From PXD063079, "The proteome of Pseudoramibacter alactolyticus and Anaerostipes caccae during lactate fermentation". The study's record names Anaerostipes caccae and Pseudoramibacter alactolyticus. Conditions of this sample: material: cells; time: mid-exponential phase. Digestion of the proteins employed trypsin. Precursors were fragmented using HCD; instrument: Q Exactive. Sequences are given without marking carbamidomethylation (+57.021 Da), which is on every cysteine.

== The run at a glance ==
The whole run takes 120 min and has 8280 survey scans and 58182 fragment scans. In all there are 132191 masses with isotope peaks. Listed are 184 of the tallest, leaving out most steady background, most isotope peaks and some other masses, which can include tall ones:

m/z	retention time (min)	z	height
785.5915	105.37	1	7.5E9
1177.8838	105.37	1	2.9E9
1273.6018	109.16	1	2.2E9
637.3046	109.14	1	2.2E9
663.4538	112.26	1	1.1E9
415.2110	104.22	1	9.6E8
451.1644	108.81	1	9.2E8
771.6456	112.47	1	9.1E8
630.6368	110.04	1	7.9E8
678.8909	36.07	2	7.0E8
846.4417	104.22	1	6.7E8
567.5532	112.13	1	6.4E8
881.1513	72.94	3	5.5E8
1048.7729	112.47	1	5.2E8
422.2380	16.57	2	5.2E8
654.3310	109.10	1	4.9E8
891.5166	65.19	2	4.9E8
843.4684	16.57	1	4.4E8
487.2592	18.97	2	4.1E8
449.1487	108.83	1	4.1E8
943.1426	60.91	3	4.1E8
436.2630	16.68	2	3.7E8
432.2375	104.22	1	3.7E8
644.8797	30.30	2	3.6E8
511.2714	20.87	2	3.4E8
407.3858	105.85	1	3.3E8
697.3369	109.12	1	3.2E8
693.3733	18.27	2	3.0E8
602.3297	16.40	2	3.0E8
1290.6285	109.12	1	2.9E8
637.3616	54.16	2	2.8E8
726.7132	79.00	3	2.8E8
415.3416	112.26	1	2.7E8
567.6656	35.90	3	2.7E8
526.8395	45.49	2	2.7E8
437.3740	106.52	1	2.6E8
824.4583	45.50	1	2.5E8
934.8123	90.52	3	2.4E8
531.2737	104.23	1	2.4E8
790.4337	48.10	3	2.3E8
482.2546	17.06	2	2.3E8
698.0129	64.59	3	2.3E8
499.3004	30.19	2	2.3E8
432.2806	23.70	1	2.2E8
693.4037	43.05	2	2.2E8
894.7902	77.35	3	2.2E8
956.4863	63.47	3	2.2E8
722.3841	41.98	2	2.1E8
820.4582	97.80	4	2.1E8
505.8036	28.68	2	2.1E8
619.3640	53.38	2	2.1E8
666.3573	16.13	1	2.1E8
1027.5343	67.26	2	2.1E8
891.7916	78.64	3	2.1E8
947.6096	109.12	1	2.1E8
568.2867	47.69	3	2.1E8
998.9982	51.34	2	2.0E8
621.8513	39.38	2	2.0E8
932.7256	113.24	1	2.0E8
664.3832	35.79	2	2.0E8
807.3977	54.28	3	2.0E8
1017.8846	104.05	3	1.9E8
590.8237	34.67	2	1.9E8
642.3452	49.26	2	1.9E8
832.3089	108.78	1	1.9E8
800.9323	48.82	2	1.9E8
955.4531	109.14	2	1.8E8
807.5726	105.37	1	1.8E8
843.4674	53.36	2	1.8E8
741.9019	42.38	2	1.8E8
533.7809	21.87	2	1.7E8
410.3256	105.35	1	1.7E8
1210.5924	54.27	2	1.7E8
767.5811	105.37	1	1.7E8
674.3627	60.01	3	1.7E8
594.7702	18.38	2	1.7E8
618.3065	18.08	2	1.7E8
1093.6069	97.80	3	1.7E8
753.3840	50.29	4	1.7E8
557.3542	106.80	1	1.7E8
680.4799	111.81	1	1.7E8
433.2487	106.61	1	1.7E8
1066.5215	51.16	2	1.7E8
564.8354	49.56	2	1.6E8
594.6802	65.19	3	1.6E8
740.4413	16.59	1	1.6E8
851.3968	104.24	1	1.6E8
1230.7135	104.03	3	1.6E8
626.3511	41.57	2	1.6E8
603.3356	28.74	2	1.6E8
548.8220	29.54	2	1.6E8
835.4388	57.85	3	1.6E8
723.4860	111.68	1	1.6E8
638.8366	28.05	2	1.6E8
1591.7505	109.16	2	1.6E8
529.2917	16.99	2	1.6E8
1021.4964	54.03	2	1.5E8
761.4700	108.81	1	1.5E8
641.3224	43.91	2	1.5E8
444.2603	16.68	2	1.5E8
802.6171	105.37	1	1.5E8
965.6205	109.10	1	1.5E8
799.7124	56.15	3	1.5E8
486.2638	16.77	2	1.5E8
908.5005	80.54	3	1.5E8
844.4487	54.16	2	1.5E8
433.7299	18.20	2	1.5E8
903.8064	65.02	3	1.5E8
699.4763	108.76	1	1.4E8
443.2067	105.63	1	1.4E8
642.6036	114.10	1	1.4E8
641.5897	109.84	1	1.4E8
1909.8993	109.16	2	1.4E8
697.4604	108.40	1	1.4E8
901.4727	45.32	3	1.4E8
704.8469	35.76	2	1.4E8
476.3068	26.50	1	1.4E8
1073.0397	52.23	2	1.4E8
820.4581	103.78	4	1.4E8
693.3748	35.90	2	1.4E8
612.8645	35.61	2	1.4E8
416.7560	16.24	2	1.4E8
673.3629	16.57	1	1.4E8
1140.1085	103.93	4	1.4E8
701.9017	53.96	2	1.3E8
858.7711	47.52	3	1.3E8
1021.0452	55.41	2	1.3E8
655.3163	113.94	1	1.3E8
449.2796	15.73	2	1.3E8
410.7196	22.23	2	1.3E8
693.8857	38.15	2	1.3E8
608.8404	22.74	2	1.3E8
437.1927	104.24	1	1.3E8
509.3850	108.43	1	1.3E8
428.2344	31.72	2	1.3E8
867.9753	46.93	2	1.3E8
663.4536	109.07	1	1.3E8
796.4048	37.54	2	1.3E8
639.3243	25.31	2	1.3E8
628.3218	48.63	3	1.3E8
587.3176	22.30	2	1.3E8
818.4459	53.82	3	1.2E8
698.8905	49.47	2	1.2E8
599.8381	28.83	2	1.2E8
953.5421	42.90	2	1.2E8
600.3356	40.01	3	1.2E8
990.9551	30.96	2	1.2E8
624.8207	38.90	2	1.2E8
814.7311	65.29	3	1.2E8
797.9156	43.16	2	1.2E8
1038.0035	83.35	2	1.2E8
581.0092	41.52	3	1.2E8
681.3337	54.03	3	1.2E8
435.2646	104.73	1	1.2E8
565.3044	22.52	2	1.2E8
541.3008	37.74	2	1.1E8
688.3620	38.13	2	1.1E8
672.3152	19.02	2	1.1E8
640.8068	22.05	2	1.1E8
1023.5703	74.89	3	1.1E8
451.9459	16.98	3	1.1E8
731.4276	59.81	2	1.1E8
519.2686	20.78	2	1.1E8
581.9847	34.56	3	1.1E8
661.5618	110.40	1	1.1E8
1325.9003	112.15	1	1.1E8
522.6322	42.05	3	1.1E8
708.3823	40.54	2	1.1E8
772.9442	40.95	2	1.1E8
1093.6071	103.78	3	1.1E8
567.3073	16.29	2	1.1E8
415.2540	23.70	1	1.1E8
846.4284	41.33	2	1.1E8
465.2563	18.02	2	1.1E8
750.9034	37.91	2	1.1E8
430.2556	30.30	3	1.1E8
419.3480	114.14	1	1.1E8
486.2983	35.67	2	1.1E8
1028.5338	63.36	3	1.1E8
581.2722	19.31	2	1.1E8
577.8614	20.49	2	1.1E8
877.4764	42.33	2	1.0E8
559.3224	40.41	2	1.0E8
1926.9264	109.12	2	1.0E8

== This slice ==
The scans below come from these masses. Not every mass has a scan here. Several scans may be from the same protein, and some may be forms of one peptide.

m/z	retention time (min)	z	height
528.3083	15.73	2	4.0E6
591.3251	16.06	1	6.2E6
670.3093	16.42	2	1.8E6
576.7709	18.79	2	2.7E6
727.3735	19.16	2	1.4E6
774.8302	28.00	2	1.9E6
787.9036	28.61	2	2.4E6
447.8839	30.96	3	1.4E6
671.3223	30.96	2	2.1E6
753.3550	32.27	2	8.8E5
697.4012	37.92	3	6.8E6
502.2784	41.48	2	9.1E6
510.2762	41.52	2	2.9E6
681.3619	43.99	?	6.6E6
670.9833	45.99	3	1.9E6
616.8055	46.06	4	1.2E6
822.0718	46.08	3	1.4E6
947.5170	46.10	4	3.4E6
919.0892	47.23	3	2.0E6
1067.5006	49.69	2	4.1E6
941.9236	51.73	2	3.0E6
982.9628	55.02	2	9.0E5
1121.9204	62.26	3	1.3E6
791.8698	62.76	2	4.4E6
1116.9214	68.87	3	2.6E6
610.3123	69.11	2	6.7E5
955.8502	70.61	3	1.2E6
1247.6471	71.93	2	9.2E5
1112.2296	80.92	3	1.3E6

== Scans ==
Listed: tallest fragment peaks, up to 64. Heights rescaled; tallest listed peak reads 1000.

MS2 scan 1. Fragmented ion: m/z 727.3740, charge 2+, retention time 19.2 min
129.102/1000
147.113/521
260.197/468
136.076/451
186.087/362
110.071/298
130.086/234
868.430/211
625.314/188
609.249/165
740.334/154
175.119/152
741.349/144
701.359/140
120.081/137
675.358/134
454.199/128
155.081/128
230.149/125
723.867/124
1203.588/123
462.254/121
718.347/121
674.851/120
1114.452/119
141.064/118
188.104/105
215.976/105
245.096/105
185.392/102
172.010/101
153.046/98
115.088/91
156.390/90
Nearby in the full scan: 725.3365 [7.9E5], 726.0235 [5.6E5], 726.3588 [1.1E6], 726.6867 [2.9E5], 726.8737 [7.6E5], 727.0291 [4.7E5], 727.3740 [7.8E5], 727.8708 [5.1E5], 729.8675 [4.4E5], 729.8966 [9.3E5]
Candidates: {"ANNTAIKDYSDLK selected as M+1": "99%"}
Protein: ABC transporter, substrate-binding protein, family 3 (HMP0721_1730, E6MI25)
Peaks accounted for:
y1-H2O+ 129.102
y1-NH3+ 130.086
immonium Y 136.076
y1+ 147.113
b2+ 186.087
y2+ 260.197
b5-H2O+ 454.199
y4+ 462.254
y5+ 625.314
p-NH3++ 718.347
y6+ 740.334
y7+ 868.430

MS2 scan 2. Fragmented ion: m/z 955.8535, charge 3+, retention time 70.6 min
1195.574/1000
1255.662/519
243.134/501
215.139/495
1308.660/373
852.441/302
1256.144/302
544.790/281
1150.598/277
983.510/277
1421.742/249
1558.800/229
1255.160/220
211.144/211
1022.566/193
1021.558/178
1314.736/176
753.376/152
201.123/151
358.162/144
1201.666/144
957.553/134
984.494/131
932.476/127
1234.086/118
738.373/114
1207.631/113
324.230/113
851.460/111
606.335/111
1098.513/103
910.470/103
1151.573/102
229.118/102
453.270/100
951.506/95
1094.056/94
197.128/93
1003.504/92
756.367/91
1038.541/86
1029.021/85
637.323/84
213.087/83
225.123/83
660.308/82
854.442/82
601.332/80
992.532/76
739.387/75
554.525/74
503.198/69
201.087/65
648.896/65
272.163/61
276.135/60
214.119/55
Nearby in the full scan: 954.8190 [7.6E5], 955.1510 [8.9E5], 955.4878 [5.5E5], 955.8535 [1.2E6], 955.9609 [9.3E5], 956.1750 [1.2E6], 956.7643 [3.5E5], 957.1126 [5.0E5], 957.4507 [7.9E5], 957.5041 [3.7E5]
Candidates: {"ELIPLLEDGQVVHIIPDNLGTFEFR selected as M+1": "90%"}
Protein: NAD/NADP octopine/nopaline dehydrogenase, alpha-helical domain protein (HMP0721_1931, E6MIU6)
Peaks accounted for:
internal IP 211.144
internal PD 213.087
a2+ 215.139
b2-H2O+ 225.123
b2+ 243.134
internal LGT 272.163
internal LIP 324.230
internal LED 358.162
b4+ 453.270
y6+ 756.367
y18++ 1029.021
y9+ 1098.513
y10+ 1195.574
y22++ 1255.160
y22++ isotope 1255.662
y11+ 1308.660
y12+ 1421.742
y13+ 1558.800

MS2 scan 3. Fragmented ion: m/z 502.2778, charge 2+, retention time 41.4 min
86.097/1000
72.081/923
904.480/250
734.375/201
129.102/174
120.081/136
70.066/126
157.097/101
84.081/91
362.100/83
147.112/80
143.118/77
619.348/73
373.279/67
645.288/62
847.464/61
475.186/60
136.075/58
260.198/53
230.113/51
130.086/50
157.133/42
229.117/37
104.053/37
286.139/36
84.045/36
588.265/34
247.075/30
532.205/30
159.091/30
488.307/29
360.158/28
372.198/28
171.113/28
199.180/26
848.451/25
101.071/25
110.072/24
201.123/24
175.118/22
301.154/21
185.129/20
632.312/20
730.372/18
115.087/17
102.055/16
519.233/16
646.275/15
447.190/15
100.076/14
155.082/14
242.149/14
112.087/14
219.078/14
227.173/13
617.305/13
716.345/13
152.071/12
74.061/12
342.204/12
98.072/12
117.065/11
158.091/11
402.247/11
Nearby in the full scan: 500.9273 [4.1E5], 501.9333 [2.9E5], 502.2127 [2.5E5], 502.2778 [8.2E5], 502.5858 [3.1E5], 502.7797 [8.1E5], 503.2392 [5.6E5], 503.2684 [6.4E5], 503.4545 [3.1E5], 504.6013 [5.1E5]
Candidates: {"VGIDMDLLK": "99%"}
Protein: ABC transporter, substrate-binding protein, family 3 (HMP0721_1730, E6MI25)
Peaks accounted for:
immonium V 72.081
immonium K-NH3 84.081
immonium L/I 86.097
immonium M 104.053
a2+ 129.102
y1-NH3+ 130.086
internal GI-CO 143.118
y1+ 147.112
b2+ 157.097
internal GI 171.113
internal LL-CO 199.180
internal ID-CO 201.123
internal DM-CO 219.078
internal LL 227.173
internal ID 229.117
internal DM 247.075
y2+ 260.198
internal GID 286.139
internal DLL 342.204
internal IDM 360.158
internal DMD 362.100
y3+ 373.279
internal IDMD 475.186
y4+ 488.307
y5+ 619.348
y6+ 734.375
y7+ 847.464
y8+ 904.480

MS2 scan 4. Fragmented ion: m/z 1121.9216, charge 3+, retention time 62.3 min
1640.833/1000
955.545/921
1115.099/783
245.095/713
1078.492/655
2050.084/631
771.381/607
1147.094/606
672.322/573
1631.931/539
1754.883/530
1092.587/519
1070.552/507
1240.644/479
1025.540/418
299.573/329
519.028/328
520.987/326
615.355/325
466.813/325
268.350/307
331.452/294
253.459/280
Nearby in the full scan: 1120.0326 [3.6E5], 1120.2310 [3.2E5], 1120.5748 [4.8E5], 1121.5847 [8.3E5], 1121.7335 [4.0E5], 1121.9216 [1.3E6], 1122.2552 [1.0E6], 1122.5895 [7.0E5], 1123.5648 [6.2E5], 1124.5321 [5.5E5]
Candidates: {"VIVNDTEIWPM[Oxidation]PVVIGQAEYHPDILGELAK selected as M+1": "45%", "VIVNDTEIWP[Oxidation]MPVVIGQAEYHPDILGELAK selected as M+1": "5%", "VIVNDTEIWPMP[Oxidation]VVIGQAEYHPDILGELAK selected as M+1": "5%"}
Protein: Putative indolepyruvate ferredoxin oxidoreductase, beta subunit (HMP0721_0622, E6MF39), if the peptide is right
Fragments explained for the first candidate:
b7+ 771.381
y9+ 955.545
b9+ 1070.552
y10+ 1092.587
y21-CH4SO++ 1115.099
y21++ 1147.094
y15+ 1640.833

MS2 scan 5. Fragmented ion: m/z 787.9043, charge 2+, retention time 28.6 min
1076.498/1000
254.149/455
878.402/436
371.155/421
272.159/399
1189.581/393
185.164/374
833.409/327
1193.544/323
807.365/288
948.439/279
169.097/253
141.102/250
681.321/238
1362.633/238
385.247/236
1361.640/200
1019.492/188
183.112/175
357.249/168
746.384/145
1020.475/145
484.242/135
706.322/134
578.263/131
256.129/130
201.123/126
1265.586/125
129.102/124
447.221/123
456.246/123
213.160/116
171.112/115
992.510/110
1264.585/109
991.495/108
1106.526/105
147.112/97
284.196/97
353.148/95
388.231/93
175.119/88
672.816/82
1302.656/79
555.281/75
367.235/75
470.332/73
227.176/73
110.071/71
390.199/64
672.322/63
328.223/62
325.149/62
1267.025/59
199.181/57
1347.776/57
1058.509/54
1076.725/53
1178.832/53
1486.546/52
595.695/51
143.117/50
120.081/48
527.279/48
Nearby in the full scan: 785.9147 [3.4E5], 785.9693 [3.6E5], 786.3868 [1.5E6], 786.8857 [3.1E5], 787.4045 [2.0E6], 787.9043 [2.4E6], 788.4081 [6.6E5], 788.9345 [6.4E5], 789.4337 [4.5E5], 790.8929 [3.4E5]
Candidates: {"VIPASDIATQMGNEK selected as M+1": "99%"}
Protein: Putative indolepyruvate ferredoxin oxidoreductase, beta subunit (HMP0721_0622, E6MF39)
Peaks accounted for:
y1-H2O+ 129.102
y1+ 147.112
a2+ 185.164
b2+ 213.160
internal PAS 256.129
internal PASD 371.155
y3+ 390.199
y4+ 447.221
internal PASDI 484.242
internal PASDIA 555.281
y5+ 578.263
y13-H2O++ 672.322
y13-NH3++ 672.816
y13++ 681.321
y6+ 706.322
y7+ 807.365
y8+ 878.402
y9+ 991.495
y10+ 1106.526
y11+ 1193.544
y12+ 1264.585
y12+ isotope 1265.586
y13+ 1361.640
y13+ isotope 1362.633

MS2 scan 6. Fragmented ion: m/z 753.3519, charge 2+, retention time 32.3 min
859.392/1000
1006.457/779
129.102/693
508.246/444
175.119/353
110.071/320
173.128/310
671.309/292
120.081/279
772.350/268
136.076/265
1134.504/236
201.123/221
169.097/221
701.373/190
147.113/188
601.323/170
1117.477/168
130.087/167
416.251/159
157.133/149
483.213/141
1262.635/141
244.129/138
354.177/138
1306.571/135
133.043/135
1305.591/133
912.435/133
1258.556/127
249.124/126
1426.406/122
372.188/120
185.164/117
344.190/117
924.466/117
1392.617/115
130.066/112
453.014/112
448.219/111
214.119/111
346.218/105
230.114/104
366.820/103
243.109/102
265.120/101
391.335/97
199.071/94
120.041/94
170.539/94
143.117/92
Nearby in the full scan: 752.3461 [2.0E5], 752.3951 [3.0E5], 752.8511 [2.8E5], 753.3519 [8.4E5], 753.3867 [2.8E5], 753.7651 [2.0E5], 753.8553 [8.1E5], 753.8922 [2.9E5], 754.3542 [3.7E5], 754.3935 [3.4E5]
Candidates: {"LSGNQFSTYGFER": "99%"}
Protein: NAD/NADP octopine/nopaline dehydrogenase, alpha-helical domain protein (HMP0721_1931, E6MIU6)
Peaks accounted for:
immonium F 120.081
immonium Y 136.076
a2+ 173.128
y1+ 175.119
b2+ 201.123
internal NQ 243.109
a4+ 344.190
b4-H2O+ 354.177
b4+ 372.188
b5-NH3+ 483.213
y4+ 508.246
y5+ 671.309
y6+ 772.350
y7+ 859.392
y8+ 1006.457
y9-NH3+ 1117.477
y9+ 1134.504
y11+ 1305.591
y12+ 1392.617

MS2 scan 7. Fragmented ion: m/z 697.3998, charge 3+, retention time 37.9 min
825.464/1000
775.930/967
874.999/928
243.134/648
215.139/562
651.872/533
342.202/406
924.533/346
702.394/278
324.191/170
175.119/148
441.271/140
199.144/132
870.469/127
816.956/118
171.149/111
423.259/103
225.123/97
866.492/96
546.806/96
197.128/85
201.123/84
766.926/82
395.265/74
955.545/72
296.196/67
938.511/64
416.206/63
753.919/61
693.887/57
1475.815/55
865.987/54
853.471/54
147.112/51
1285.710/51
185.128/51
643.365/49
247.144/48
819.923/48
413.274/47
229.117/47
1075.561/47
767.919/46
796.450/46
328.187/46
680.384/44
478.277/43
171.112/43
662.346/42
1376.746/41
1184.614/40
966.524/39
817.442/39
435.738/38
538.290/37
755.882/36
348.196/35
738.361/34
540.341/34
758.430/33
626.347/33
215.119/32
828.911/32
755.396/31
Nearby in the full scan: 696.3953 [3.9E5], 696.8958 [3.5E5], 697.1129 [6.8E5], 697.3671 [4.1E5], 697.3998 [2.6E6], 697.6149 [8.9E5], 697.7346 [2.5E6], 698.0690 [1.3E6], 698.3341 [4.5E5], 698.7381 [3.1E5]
Candidates: unassigned

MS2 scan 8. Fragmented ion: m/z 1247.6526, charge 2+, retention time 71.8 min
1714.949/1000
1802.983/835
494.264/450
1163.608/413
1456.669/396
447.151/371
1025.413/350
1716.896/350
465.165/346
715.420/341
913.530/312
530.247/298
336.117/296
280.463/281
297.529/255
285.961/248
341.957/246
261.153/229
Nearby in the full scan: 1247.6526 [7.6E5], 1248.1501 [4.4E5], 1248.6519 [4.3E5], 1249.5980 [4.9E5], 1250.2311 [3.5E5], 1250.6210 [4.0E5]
Candidates: {"YGDEVQSPVIELGTADILVAFEK selected as M+1": "60%"}
Protein: Putative indolepyruvate ferredoxin oxidoreductase, beta subunit (HMP0721_0622, E6MF39), if the peptide is right
Peaks accounted for:
b3+ 336.117
b4-H2O+ 447.151
b4+ 465.165
y4+ 494.264
y11+ 1163.608
y16+ 1714.949

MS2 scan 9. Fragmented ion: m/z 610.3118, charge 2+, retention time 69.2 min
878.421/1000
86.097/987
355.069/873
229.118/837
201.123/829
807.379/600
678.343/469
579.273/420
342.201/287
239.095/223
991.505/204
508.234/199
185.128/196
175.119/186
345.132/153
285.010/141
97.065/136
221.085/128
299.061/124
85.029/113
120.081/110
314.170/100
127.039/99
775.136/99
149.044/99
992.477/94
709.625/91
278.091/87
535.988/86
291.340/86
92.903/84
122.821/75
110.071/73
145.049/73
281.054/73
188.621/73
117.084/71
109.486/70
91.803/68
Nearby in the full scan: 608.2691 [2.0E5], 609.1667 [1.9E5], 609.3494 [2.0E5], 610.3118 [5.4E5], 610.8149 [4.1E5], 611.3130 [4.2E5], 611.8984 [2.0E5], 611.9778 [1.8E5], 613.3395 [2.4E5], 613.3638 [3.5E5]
Candidates: {"DLLAEVAAMMR": "99%"}
Protein: 2-C-methyl-D-erythritol 2,4-cyclodiphosphate synthase (ispF, E6MI04)
Peaks accounted for:
immonium L/I 86.097
y1+ 175.119
internal LA 185.128
a2+ 201.123
b2+ 229.118
internal LAE 314.170
b3+ 342.201
y4+ 508.234
y5+ 579.273
y6+ 678.343
y7+ 807.379
y8+ 878.421
y9+ 991.505

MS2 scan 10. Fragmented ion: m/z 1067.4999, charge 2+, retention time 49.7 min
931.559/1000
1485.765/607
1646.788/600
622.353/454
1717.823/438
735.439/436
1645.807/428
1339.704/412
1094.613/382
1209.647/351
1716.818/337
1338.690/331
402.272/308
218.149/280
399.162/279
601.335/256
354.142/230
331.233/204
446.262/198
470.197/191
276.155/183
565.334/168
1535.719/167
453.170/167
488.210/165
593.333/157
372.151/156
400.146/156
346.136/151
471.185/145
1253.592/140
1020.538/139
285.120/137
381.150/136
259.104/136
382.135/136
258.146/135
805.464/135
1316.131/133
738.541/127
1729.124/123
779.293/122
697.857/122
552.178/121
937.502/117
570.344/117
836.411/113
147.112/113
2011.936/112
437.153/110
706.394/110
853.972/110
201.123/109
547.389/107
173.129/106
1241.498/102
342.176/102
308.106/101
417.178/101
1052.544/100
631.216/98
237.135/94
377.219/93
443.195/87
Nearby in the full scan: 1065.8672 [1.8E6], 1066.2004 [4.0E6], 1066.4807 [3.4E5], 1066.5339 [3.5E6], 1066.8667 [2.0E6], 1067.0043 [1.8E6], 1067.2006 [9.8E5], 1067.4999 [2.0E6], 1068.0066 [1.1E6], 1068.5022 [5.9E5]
Candidates: {"SGNSAACFEDYPVLGYAIAK selected as M+1": "99%"}
Protein: ABC transporter, substrate-binding protein, family 3 (HMP0721_1730, E6MI25)
Peaks accounted for:
y1+ 147.112
y2-NH3+ 201.123
y2+ 218.149
b3+ 259.104
internal CF 308.106
y3+ 331.233
b4+ 346.136
b5-H2O+ 399.162
b5-NH3+ 400.146
y4+ 402.272
b5+ 417.178
b6-H2O+ 470.197
b6-NH3+ 471.185
b6+ 488.210
internal CFED 552.178
y5+ 565.334
internal PVLGYA 601.335
y6+ 622.353
b7-NH3+ 631.216
y7+ 735.439
y9+ 931.559
y10+ 1094.613
y11+ 1209.647
y12+ 1338.690
y12+ isotope 1339.704
y13+ 1485.765
y14+ 1645.807
y15+ 1716.818
y15+ isotope 1717.823

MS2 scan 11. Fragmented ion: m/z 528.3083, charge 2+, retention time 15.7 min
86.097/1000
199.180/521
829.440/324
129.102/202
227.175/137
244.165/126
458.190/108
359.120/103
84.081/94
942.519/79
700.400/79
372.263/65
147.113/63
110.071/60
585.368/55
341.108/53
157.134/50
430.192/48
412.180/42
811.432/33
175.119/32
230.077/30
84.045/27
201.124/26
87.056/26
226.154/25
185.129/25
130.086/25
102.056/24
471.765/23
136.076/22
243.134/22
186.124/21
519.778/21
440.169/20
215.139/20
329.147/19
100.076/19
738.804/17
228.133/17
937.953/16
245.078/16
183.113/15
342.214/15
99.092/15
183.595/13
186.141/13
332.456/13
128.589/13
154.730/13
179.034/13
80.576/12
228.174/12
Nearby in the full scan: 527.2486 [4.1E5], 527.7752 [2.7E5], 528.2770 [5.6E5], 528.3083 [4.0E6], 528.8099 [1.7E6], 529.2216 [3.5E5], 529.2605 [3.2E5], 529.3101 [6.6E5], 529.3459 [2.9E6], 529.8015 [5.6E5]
Candidates: {"IIEDNVKPK": "99%"}
Protein: Putative indolepyruvate ferredoxin oxidoreductase, beta subunit (HMP0721_0622, E6MF39)
Peaks accounted for:
immonium E-H2O 84.045
immonium K-NH3 84.081
immonium L/I 86.097
immonium N 87.056
immonium E 102.056
y1-H2O+ 129.102
y1-NH3+ 130.086
y1+ 147.113
a2+ 199.180
internal IE-CO 215.139
y2-H2O+ 226.154
b2+ 227.175
internal DN 230.077
internal IE 243.134
y2+ 244.165
internal ED 245.078
internal DNV 329.147
internal EDN-H2O 341.108
internal NVK 342.214
internal EDN 359.120
y3+ 372.263
internal EDNV 458.190
y8++ 471.765
y5+ 585.368
y6+ 700.400
y7-H2O+ 811.432
y7+ 829.440
y8+ 942.519

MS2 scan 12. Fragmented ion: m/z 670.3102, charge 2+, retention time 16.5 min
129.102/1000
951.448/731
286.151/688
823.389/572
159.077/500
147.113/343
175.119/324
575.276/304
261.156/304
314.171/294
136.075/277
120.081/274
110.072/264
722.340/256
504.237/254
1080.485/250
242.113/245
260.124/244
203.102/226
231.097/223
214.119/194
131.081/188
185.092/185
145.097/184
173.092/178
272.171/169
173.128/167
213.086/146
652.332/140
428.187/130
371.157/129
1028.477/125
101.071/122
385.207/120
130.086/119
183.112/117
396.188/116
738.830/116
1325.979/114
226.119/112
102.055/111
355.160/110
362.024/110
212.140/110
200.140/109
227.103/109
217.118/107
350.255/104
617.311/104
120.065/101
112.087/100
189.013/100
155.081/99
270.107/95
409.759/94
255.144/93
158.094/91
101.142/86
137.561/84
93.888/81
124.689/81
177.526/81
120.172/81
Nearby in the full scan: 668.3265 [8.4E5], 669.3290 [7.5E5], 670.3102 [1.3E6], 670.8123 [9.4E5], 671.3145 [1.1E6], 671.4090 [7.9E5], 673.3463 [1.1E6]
Candidates: {"TGTEGATFANENK": "99%"}
Protein: ABC transporter, substrate-binding protein, family 3 (HMP0721_1730, E6MI25)
Peaks accounted for:
immonium E 102.055
immonium F 120.081
y1-H2O+ 129.102
y1-NH3+ 130.086
a2+ 131.081
y1+ 147.113
b2+ 159.077
b3-H2O+ 242.113
b3+ 260.124
y2+ 261.156
b4-H2O+ 371.157
y4+ 504.237
y5+ 575.276
y6+ 722.340
y7+ 823.389
y9+ 951.448
y10+ 1080.485

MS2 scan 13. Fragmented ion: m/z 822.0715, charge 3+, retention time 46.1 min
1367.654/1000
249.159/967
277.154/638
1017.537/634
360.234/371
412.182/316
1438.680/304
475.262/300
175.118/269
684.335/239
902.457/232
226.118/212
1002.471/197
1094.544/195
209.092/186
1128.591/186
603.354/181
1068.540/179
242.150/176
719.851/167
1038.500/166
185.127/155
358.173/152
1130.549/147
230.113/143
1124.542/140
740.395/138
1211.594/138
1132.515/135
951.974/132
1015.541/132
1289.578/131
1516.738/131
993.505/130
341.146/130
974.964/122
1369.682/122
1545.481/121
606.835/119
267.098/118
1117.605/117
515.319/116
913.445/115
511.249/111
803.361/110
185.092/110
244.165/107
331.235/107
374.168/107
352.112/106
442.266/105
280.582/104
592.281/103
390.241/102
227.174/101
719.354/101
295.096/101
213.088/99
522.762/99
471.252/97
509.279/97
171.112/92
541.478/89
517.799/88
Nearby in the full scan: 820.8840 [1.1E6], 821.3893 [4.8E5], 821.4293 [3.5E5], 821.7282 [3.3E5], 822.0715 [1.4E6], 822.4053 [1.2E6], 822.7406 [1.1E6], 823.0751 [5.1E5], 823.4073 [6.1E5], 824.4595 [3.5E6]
Candidates: {"YIIATDTTFAPFEFEDKN[Deamidated]GKR": "90%"}
Protein: ABC transporter, substrate-binding protein, family 3 (HMP0721_1730, E6MI25)
Peaks accounted for:
y1+ 175.118
internal IA 185.127
internal II 227.174
a2+ 249.159
b2+ 277.154
y3+ 360.234
internal PFE 374.168
b3+ 390.241
y4+ 475.262
y5+ 603.354
y11++ 684.335
y12++ 719.851
y17++ 1002.471
y19++ 1094.544
y11+ 1367.654
y12+ 1438.680

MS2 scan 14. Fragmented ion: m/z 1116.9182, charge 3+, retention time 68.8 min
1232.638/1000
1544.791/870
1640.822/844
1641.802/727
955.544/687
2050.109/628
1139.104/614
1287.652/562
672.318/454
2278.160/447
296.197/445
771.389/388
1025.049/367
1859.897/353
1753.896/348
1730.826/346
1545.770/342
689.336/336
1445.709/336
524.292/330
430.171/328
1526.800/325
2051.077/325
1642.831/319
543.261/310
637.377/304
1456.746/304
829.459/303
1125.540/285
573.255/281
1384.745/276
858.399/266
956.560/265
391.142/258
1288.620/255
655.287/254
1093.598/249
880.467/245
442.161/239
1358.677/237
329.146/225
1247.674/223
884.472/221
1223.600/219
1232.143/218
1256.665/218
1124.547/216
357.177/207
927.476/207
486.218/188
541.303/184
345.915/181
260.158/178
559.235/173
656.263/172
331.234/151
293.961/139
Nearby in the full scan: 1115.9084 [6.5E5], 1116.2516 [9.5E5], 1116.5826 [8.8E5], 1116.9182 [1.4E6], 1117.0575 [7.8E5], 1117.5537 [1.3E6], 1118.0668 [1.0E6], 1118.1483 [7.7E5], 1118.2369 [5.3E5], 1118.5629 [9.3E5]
Candidates: {"VIVNDTEIWPMPVVIGQAEYHPDILGELAK selected as M+2": "90%"}
Protein: Putative indolepyruvate ferredoxin oxidoreductase, beta subunit (HMP0721_0622, E6MF39)
Peaks accounted for:
internal PVV 296.197
internal VND 329.146
y3+ 331.234
internal EYH 430.171
internal PMPVV 524.292
b5+ 541.303
internal PMPVVI 637.377
b7+ 771.389
b8+ 884.472
y9+ 955.544
y19++ 1025.049
y21++ 1139.104
y22++ 1232.143
y22++ isotope 1232.638
y15+ 1640.822
y16+ 1753.896

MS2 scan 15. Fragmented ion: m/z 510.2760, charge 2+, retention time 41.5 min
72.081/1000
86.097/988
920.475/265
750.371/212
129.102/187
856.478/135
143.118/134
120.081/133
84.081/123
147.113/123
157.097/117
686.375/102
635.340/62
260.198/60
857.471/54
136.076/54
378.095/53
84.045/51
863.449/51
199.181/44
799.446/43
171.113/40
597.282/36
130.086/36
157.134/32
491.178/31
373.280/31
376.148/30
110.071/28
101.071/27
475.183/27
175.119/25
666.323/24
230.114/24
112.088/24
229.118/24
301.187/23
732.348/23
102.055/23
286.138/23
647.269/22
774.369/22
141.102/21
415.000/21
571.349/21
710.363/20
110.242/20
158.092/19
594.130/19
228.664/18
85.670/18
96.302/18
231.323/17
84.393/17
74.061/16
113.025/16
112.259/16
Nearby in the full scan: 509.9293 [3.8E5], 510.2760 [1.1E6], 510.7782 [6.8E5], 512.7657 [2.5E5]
Against scan 3, this peptide measures about 16.00 Da heavier. The peaks in common include that scan's b2+, y1+, y2+ and y3+. Moved by the same mass: that scan's y5+ to 635.340, y6+ to 750.371, y7+ to 863.449, y8+ to 920.475.
Candidates: {"VGIDM[Oxidation]DLLK": "99%"}
Protein: ABC transporter, substrate-binding protein, family 3 (HMP0721_1730, E6MI25)
Peaks accounted for:
immonium V 72.081
immonium K-NH3 84.081
immonium L/I 86.097
a2+ 129.102
y1-NH3+ 130.086
internal GI-CO 143.118
y1+ 147.113
b2+ 157.097
internal GI 171.113
internal ID 229.118
y2+ 260.198
internal GID 286.138
y3+ 373.280
internal DM[Oxidation]D 378.095
internal IDM[Oxidation]D 491.178
y5+ 635.340
b6+ 647.269
y6-CH4SO+ 686.375
y6-H2O+ 732.348
y6+ 750.371
y8-CH4SO+ 856.478
y7+ 863.449
y8+ 920.475

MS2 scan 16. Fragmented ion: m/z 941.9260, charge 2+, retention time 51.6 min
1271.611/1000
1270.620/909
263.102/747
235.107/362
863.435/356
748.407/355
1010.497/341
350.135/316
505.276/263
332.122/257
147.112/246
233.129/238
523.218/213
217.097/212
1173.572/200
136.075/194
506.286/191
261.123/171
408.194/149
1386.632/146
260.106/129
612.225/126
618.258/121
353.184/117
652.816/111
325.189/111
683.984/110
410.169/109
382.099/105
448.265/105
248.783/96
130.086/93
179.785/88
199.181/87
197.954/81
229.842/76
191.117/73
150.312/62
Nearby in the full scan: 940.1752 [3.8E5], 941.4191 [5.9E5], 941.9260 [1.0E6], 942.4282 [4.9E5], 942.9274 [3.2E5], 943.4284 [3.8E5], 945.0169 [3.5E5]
Candidates: {"FDFSDPYFDSGVGMAVK selected as M+1": "99%"}
Protein: ABC transporter, substrate-binding protein, family 3 (HMP0721_1730, E6MI25)
Peaks accounted for:
y1-NH3+ 130.086
immonium Y 136.075
y1+ 147.112
internal PY-CO 233.129
a2+ 235.107
internal GMA 260.106
internal PY 261.123
b2+ 263.102
internal DFS-H2O 332.122
internal DFS 350.135
internal PYF 408.194
b3+ 410.169
y4+ 448.265
y5+ 505.276
internal DPYF 523.218
b5+ 612.225
y8+ 748.407
y9+ 863.435
y10+ 1010.497
y11+ 1173.572
y12+ 1270.620

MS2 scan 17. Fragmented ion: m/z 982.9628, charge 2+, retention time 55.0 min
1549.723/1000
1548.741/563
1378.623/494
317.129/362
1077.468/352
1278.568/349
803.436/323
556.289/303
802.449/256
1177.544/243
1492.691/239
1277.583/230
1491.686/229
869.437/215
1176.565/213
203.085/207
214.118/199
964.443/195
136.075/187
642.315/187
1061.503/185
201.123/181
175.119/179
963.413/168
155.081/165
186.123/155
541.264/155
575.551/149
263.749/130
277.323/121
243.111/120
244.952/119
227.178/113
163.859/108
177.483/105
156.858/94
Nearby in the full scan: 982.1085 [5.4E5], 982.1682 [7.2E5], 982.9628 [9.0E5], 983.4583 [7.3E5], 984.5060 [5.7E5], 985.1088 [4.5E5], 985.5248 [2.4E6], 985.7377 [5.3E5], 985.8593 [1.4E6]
Candidates: {"AMNVGLTTVNYEDFFSR selected as M+1": "99%"}
Protein: NAD/NADP octopine/nopaline dehydrogenase, alpha-helical domain protein (HMP0721_1931, E6MIU6)
Peaks accounted for:
immonium Y 136.075
y1+ 175.119
b2+ 203.085
b3+ 317.129
y4+ 556.289
y7+ 963.413
y8+ 1077.468
y10+ 1277.583
y11+ 1378.623
y13+ 1548.741

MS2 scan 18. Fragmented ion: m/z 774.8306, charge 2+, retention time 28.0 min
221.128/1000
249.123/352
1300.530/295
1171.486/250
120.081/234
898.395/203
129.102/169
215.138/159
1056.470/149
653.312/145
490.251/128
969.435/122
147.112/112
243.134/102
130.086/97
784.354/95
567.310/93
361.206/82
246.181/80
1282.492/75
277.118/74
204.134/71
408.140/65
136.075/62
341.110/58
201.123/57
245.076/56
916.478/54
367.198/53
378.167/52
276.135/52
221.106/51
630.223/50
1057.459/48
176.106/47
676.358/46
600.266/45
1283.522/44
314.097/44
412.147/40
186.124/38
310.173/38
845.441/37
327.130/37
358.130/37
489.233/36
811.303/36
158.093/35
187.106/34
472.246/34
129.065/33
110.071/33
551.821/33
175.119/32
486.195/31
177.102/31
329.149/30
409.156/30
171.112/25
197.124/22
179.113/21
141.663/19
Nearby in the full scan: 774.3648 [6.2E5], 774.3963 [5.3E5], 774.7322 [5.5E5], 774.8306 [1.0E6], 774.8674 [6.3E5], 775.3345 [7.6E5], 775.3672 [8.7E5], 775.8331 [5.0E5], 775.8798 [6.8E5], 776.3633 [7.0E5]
Candidates: {"TFEDSANMYEDVK": "99%"}
Protein: ABC transporter, substrate-binding protein, family 3 (HMP0721_1730, E6MI25)
Peaks accounted for:
immonium F 120.081
y1-H2O+ 129.102
y1-NH3+ 130.086
immonium Y 136.075
y1+ 147.112
a2+ 221.128
internal ED 245.076
y2+ 246.181
b2+ 249.123
internal FE 277.118
y3+ 361.206
b3+ 378.167
internal YED 408.140
internal NMY 409.156
y4-H2O+ 472.246
y4+ 490.251
y5+ 653.312
y6+ 784.354
y7+ 898.395
y8+ 969.435
y9+ 1056.470
y10+ 1171.486
y11-NH3+ 1283.522
y11+ 1300.530

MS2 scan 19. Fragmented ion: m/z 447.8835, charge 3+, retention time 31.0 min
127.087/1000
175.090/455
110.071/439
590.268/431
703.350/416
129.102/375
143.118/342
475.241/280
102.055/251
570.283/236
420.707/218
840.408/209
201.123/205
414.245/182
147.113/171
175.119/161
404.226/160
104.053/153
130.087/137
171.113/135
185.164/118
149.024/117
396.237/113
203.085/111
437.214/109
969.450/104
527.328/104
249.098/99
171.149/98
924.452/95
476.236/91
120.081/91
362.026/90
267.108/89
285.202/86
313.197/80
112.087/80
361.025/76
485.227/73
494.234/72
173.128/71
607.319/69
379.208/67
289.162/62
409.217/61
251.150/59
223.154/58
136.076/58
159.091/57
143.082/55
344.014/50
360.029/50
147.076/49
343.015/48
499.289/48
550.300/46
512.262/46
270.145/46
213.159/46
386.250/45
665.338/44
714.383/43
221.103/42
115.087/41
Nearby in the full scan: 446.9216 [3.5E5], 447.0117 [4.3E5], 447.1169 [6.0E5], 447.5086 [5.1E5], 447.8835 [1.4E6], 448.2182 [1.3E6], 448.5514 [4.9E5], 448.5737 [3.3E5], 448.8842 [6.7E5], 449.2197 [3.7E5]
Candidates: {"AMGLEHIDWNR": "99%"}
Protein: Putative indolepyruvate ferredoxin oxidoreductase, beta subunit (HMP0721_0622, E6MF39)
Peaks accounted for:
immonium E 102.055
immonium M 104.053
immonium H 110.071
immonium R-NH3 112.087
immonium W 159.091
a2+ 175.090
y1+ 175.119
b2+ 203.085
y2+ 289.162
y6++ 420.707
internal GLEH 437.214
y3+ 475.241
y7++ 485.227
y9++ 570.283
y4+ 590.268
y5+ 703.350
y6+ 840.408
y7+ 969.450

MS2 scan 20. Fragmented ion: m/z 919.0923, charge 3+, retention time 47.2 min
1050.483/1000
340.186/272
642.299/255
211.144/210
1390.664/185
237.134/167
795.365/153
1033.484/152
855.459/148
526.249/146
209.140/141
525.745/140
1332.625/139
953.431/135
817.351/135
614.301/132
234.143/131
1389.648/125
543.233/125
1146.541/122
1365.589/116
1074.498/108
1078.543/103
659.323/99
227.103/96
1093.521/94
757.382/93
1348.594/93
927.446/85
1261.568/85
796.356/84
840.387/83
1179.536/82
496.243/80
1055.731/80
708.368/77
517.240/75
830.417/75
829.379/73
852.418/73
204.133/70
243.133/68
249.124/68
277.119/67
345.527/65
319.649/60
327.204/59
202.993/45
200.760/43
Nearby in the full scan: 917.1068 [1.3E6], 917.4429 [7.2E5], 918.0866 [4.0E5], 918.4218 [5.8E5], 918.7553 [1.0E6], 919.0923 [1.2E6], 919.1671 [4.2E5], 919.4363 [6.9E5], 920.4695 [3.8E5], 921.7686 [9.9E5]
Candidates: {"RQEMLDNYNSSVNGEFQFVSAYR selected as M+1": "50%"}
Protein: Lipoprotein (ANACAC_00816, B0MB89, Anaerostipes caccae), if the peptide is right
Peaks accounted for:
b8++ 525.745
b8++ isotope 526.249
y11++ 659.323
b14-NH3++ 796.356
b8+ 1050.483

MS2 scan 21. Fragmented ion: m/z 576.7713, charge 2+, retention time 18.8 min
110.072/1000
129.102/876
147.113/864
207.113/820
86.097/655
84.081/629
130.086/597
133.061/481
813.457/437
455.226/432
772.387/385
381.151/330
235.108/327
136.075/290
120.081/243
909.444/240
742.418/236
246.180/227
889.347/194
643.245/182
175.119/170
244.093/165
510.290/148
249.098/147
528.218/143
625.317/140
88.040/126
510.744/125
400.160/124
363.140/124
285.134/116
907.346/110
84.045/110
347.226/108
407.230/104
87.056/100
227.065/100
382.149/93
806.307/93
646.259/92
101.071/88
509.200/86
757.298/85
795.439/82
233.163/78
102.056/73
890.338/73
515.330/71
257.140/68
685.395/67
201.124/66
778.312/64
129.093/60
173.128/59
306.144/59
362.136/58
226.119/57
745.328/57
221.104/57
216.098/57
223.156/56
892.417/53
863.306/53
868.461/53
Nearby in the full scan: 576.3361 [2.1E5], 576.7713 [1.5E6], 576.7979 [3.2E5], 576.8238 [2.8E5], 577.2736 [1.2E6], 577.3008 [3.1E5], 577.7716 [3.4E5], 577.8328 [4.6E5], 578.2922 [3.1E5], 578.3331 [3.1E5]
Candidates: {"DQHFDYTVK": "99%"}
Protein: ABC transporter, substrate-binding protein, family 3 (HMP0721_1730, E6MI25)
Peaks accounted for:
immonium Q-NH3 84.045
immonium K-NH3 84.081
a1+ 88.040
immonium Q 101.071
immonium H 110.072
immonium F 120.081
y1-H2O+ 129.102
y1-NH3+ 130.086
immonium Y 136.075
y1+ 147.113
internal TV-CO 173.128
internal TV 201.124
a2+ 216.098
b2-NH3+ 227.065
b2+ 244.093
y2+ 246.180
internal HF-CO 257.140
internal HF 285.134
y3+ 347.226
b3-H2O+ 363.140
b3+ 381.151
internal HFD 400.160
y7++ 455.226
y4+ 510.290
y8-NH3++ 510.744
b4+ 528.218
y5+ 625.317
b5+ 643.245
y6+ 772.387
a6+ 778.312
b6+ 806.307
b7-H2O+ 889.347
y7-NH3+ 892.417
y7+ 909.444

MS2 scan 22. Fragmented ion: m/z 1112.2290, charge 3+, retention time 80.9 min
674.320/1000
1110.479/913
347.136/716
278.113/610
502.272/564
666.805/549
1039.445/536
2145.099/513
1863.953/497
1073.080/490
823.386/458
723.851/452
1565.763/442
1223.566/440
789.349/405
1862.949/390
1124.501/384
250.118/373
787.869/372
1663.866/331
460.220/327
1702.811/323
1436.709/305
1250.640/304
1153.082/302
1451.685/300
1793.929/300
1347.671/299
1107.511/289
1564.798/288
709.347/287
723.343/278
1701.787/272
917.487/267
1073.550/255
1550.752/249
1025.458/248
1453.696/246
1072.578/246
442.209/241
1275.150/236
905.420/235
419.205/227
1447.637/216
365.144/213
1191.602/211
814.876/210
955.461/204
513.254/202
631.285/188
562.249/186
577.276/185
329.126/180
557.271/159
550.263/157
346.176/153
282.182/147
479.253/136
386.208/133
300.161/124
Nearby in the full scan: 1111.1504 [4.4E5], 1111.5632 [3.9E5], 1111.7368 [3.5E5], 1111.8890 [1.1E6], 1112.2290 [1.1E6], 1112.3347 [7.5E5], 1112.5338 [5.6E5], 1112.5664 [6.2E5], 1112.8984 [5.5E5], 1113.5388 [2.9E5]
Candidates: {"NYSLYGFALCPAIAQ[Deamidated]VQSVFWEEEKALAK selected as M+1": "50%", "NYSLYGFALCPAIAQVQSVFWEEEKALAK selected as M+2": "35%"}
Protein: NAD/NADP octopine/nopaline dehydrogenase, alpha-helical domain protein (HMP0721_1931, E6MIU6)
Fragments explained for the first candidate:
a2+ 250.118
b2+ 278.113
internal PAI 282.182
internal CPA 329.126
b3-H2O+ 347.136
b3+ 365.144
internal ALCP 442.209
b4-H2O+ 460.220
y8+ 917.487
y19++ 1073.080
y20++ 1153.082
y10+ 1250.640
b13-NH3+ 1453.696
y13+ 1564.798
y14+ 1663.866
y16+ 1863.953
y19+ 2145.099

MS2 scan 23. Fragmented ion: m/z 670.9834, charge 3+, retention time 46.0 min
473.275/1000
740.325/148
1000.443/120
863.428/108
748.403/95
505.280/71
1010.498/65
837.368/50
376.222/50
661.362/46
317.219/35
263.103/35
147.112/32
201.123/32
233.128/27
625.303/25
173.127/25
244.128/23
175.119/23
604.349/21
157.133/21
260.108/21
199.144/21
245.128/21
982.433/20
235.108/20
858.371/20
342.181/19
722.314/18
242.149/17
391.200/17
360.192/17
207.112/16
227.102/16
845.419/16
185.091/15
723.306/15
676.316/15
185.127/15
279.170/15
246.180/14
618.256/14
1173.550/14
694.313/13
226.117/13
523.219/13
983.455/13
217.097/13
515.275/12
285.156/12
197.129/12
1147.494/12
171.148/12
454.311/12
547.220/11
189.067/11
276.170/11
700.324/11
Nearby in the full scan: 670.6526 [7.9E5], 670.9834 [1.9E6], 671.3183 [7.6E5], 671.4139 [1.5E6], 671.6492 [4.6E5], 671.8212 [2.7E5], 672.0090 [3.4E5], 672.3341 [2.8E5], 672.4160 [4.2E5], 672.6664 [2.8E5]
Candidates: {"KFDFSDPYFDSGVGMAVK selected as M+1": "99%"}
Protein: ABC transporter, substrate-binding protein, family 3 (HMP0721_1730, E6MI25)
Peaks accounted for:
y1+ 147.112
internal SGV-H2O 226.117
internal SGV 244.128
y2+ 246.180
internal GMA 260.108
b2+ 276.170
y3+ 317.219
b3+ 391.200
y5+ 505.280
internal DPYF 523.219
y6+ 604.349
b5+ 625.303
y7+ 661.362
b6-H2O+ 722.314
b6-NH3+ 723.306
b6+ 740.325
y8+ 748.403
b7+ 837.368
y9-H2O+ 845.419
y9+ 863.428
b8-H2O+ 982.433
b8+ 1000.443
y10+ 1010.498
b9+ 1147.494
y11+ 1173.550

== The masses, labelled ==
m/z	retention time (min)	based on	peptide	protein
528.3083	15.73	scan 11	IIEDNVKPK	Putative indolepyruvate ferredoxin oxidoreductase, beta subunit (E6MF39)
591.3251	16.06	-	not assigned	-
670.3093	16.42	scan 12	TGTEGATFANENK	ABC transporter, substrate-binding protein, family 3 (E6MI25)
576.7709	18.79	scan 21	DQHFDYTVK	ABC transporter, substrate-binding protein, family 3 (E6MI25)
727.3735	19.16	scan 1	ANNTAIKDYSDLK selected as M+1	ABC transporter, substrate-binding protein, family 3 (E6MI25)
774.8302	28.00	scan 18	TFEDSANMYEDVK	ABC transporter, substrate-binding protein, family 3 (E6MI25)
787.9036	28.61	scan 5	VIPASDIATQMGNEK selected as M+1	Putative indolepyruvate ferredoxin oxidoreductase, beta subunit (E6MF39)
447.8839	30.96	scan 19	AMGLEHIDWNR	Putative indolepyruvate ferredoxin oxidoreductase, beta subunit (E6MF39)
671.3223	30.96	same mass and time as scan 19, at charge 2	AMGLEHIDWNR	Putative indolepyruvate ferredoxin oxidoreductase, beta subunit (E6MF39)
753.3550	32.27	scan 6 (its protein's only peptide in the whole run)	LSGNQFSTYGFER	NAD/NADP octopine/nopaline dehydrogenase, alpha-helical domain protein (E6MIU6) (rests on one peptide)
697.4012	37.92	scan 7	not assigned	-
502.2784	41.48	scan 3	VGIDMDLLK	ABC transporter, substrate-binding protein, family 3 (E6MI25)
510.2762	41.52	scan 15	VGIDM[Oxidation]DLLK	ABC transporter, substrate-binding protein, family 3 (E6MI25)
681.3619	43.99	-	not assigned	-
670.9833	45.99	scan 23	KFDFSDPYFDSGVGMAVK selected as M+1	ABC transporter, substrate-binding protein, family 3 (E6MI25)
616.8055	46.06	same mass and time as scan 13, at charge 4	YIIATDTTFAPFEFEDKN[Deamidated]GKR	ABC transporter, substrate-binding protein, family 3 (E6MI25)
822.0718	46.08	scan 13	YIIATDTTFAPFEFEDKN[Deamidated]GKR	ABC transporter, substrate-binding protein, family 3 (E6MI25)
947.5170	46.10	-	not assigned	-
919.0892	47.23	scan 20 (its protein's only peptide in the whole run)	RQEMLDNYNSSVNGEFQFVSAYR selected as M+1 (only a guess)	Lipoprotein (B0MB89), if the peptide is right (rests on one peptide)
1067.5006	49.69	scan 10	SGNSAACFEDYPVLGYAIAK selected as M+1	ABC transporter, substrate-binding protein, family 3 (E6MI25)
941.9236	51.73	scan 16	FDFSDPYFDSGVGMAVK selected as M+1	ABC transporter, substrate-binding protein, family 3 (E6MI25)
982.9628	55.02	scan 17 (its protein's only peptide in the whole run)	AMNVGLTTVNYEDFFSR selected as M+1	NAD/NADP octopine/nopaline dehydrogenase, alpha-helical domain protein (E6MIU6) (rests on one peptide)
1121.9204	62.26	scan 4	VIVNDTEIWPM[Oxidation]PVVIGQAEYHPDILGELAK selected as M+1 (only a guess)	Putative indolepyruvate ferredoxin oxidoreductase, beta subunit (E6MF39), if the peptide is right
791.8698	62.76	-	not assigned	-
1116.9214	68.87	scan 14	VIVNDTEIWPMPVVIGQAEYHPDILGELAK selected as M+2	Putative indolepyruvate ferredoxin oxidoreductase, beta subunit (E6MF39)
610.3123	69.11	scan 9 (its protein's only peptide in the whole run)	DLLAEVAAMMR	ispF (rests on one peptide)
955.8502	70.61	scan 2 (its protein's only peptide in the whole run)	ELIPLLEDGQVVHIIPDNLGTFEFR selected as M+1	NAD/NADP octopine/nopaline dehydrogenase, alpha-helical domain protein (E6MIU6) (rests on one peptide)
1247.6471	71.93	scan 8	YGDEVQSPVIELGTADILVAFEK selected as M+1 (uncertain)	Putative indolepyruvate ferredoxin oxidoreductase, beta subunit (E6MF39), if the peptide is right
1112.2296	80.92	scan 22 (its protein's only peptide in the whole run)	NYSLYGFALCPAIAQ[Deamidated]VQSVFWEEEKALAK selected as M+1 (uncertain)	NAD/NADP octopine/nopaline dehydrogenase, alpha-helical domain protein (E6MIU6) (rests on one peptide)

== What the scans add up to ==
- Scans 1, 3, 10, 12, 13, 15, 16, 18, 21 and 23: 9 peptides of ABC transporter, substrate-binding protein, family 3 (HMP0721_1730, E6MI25). These scans cover residues 38-67, 72-80, 112-142, 150-162 and 171-203 of its 259 residues.
- Scans 2, 6, 17 and 22: 4 peptides of NAD/NADP octopine/nopaline dehydrogenase, alpha-helical domain protein (HMP0721_1931, E6MIU6). These scans cover residues 56-68, 106-130 and 251-296 of its 406 residues.
- Scans 5, 11, 14 and 19: 4 peptides of Putative indolepyruvate ferredoxin oxidoreductase, beta subunit (HMP0721_0622, E6MF39). These scans cover residues 96-125, 131-145 and 158-177 of its 199 residues. Scans 4 and 8 may belong here too.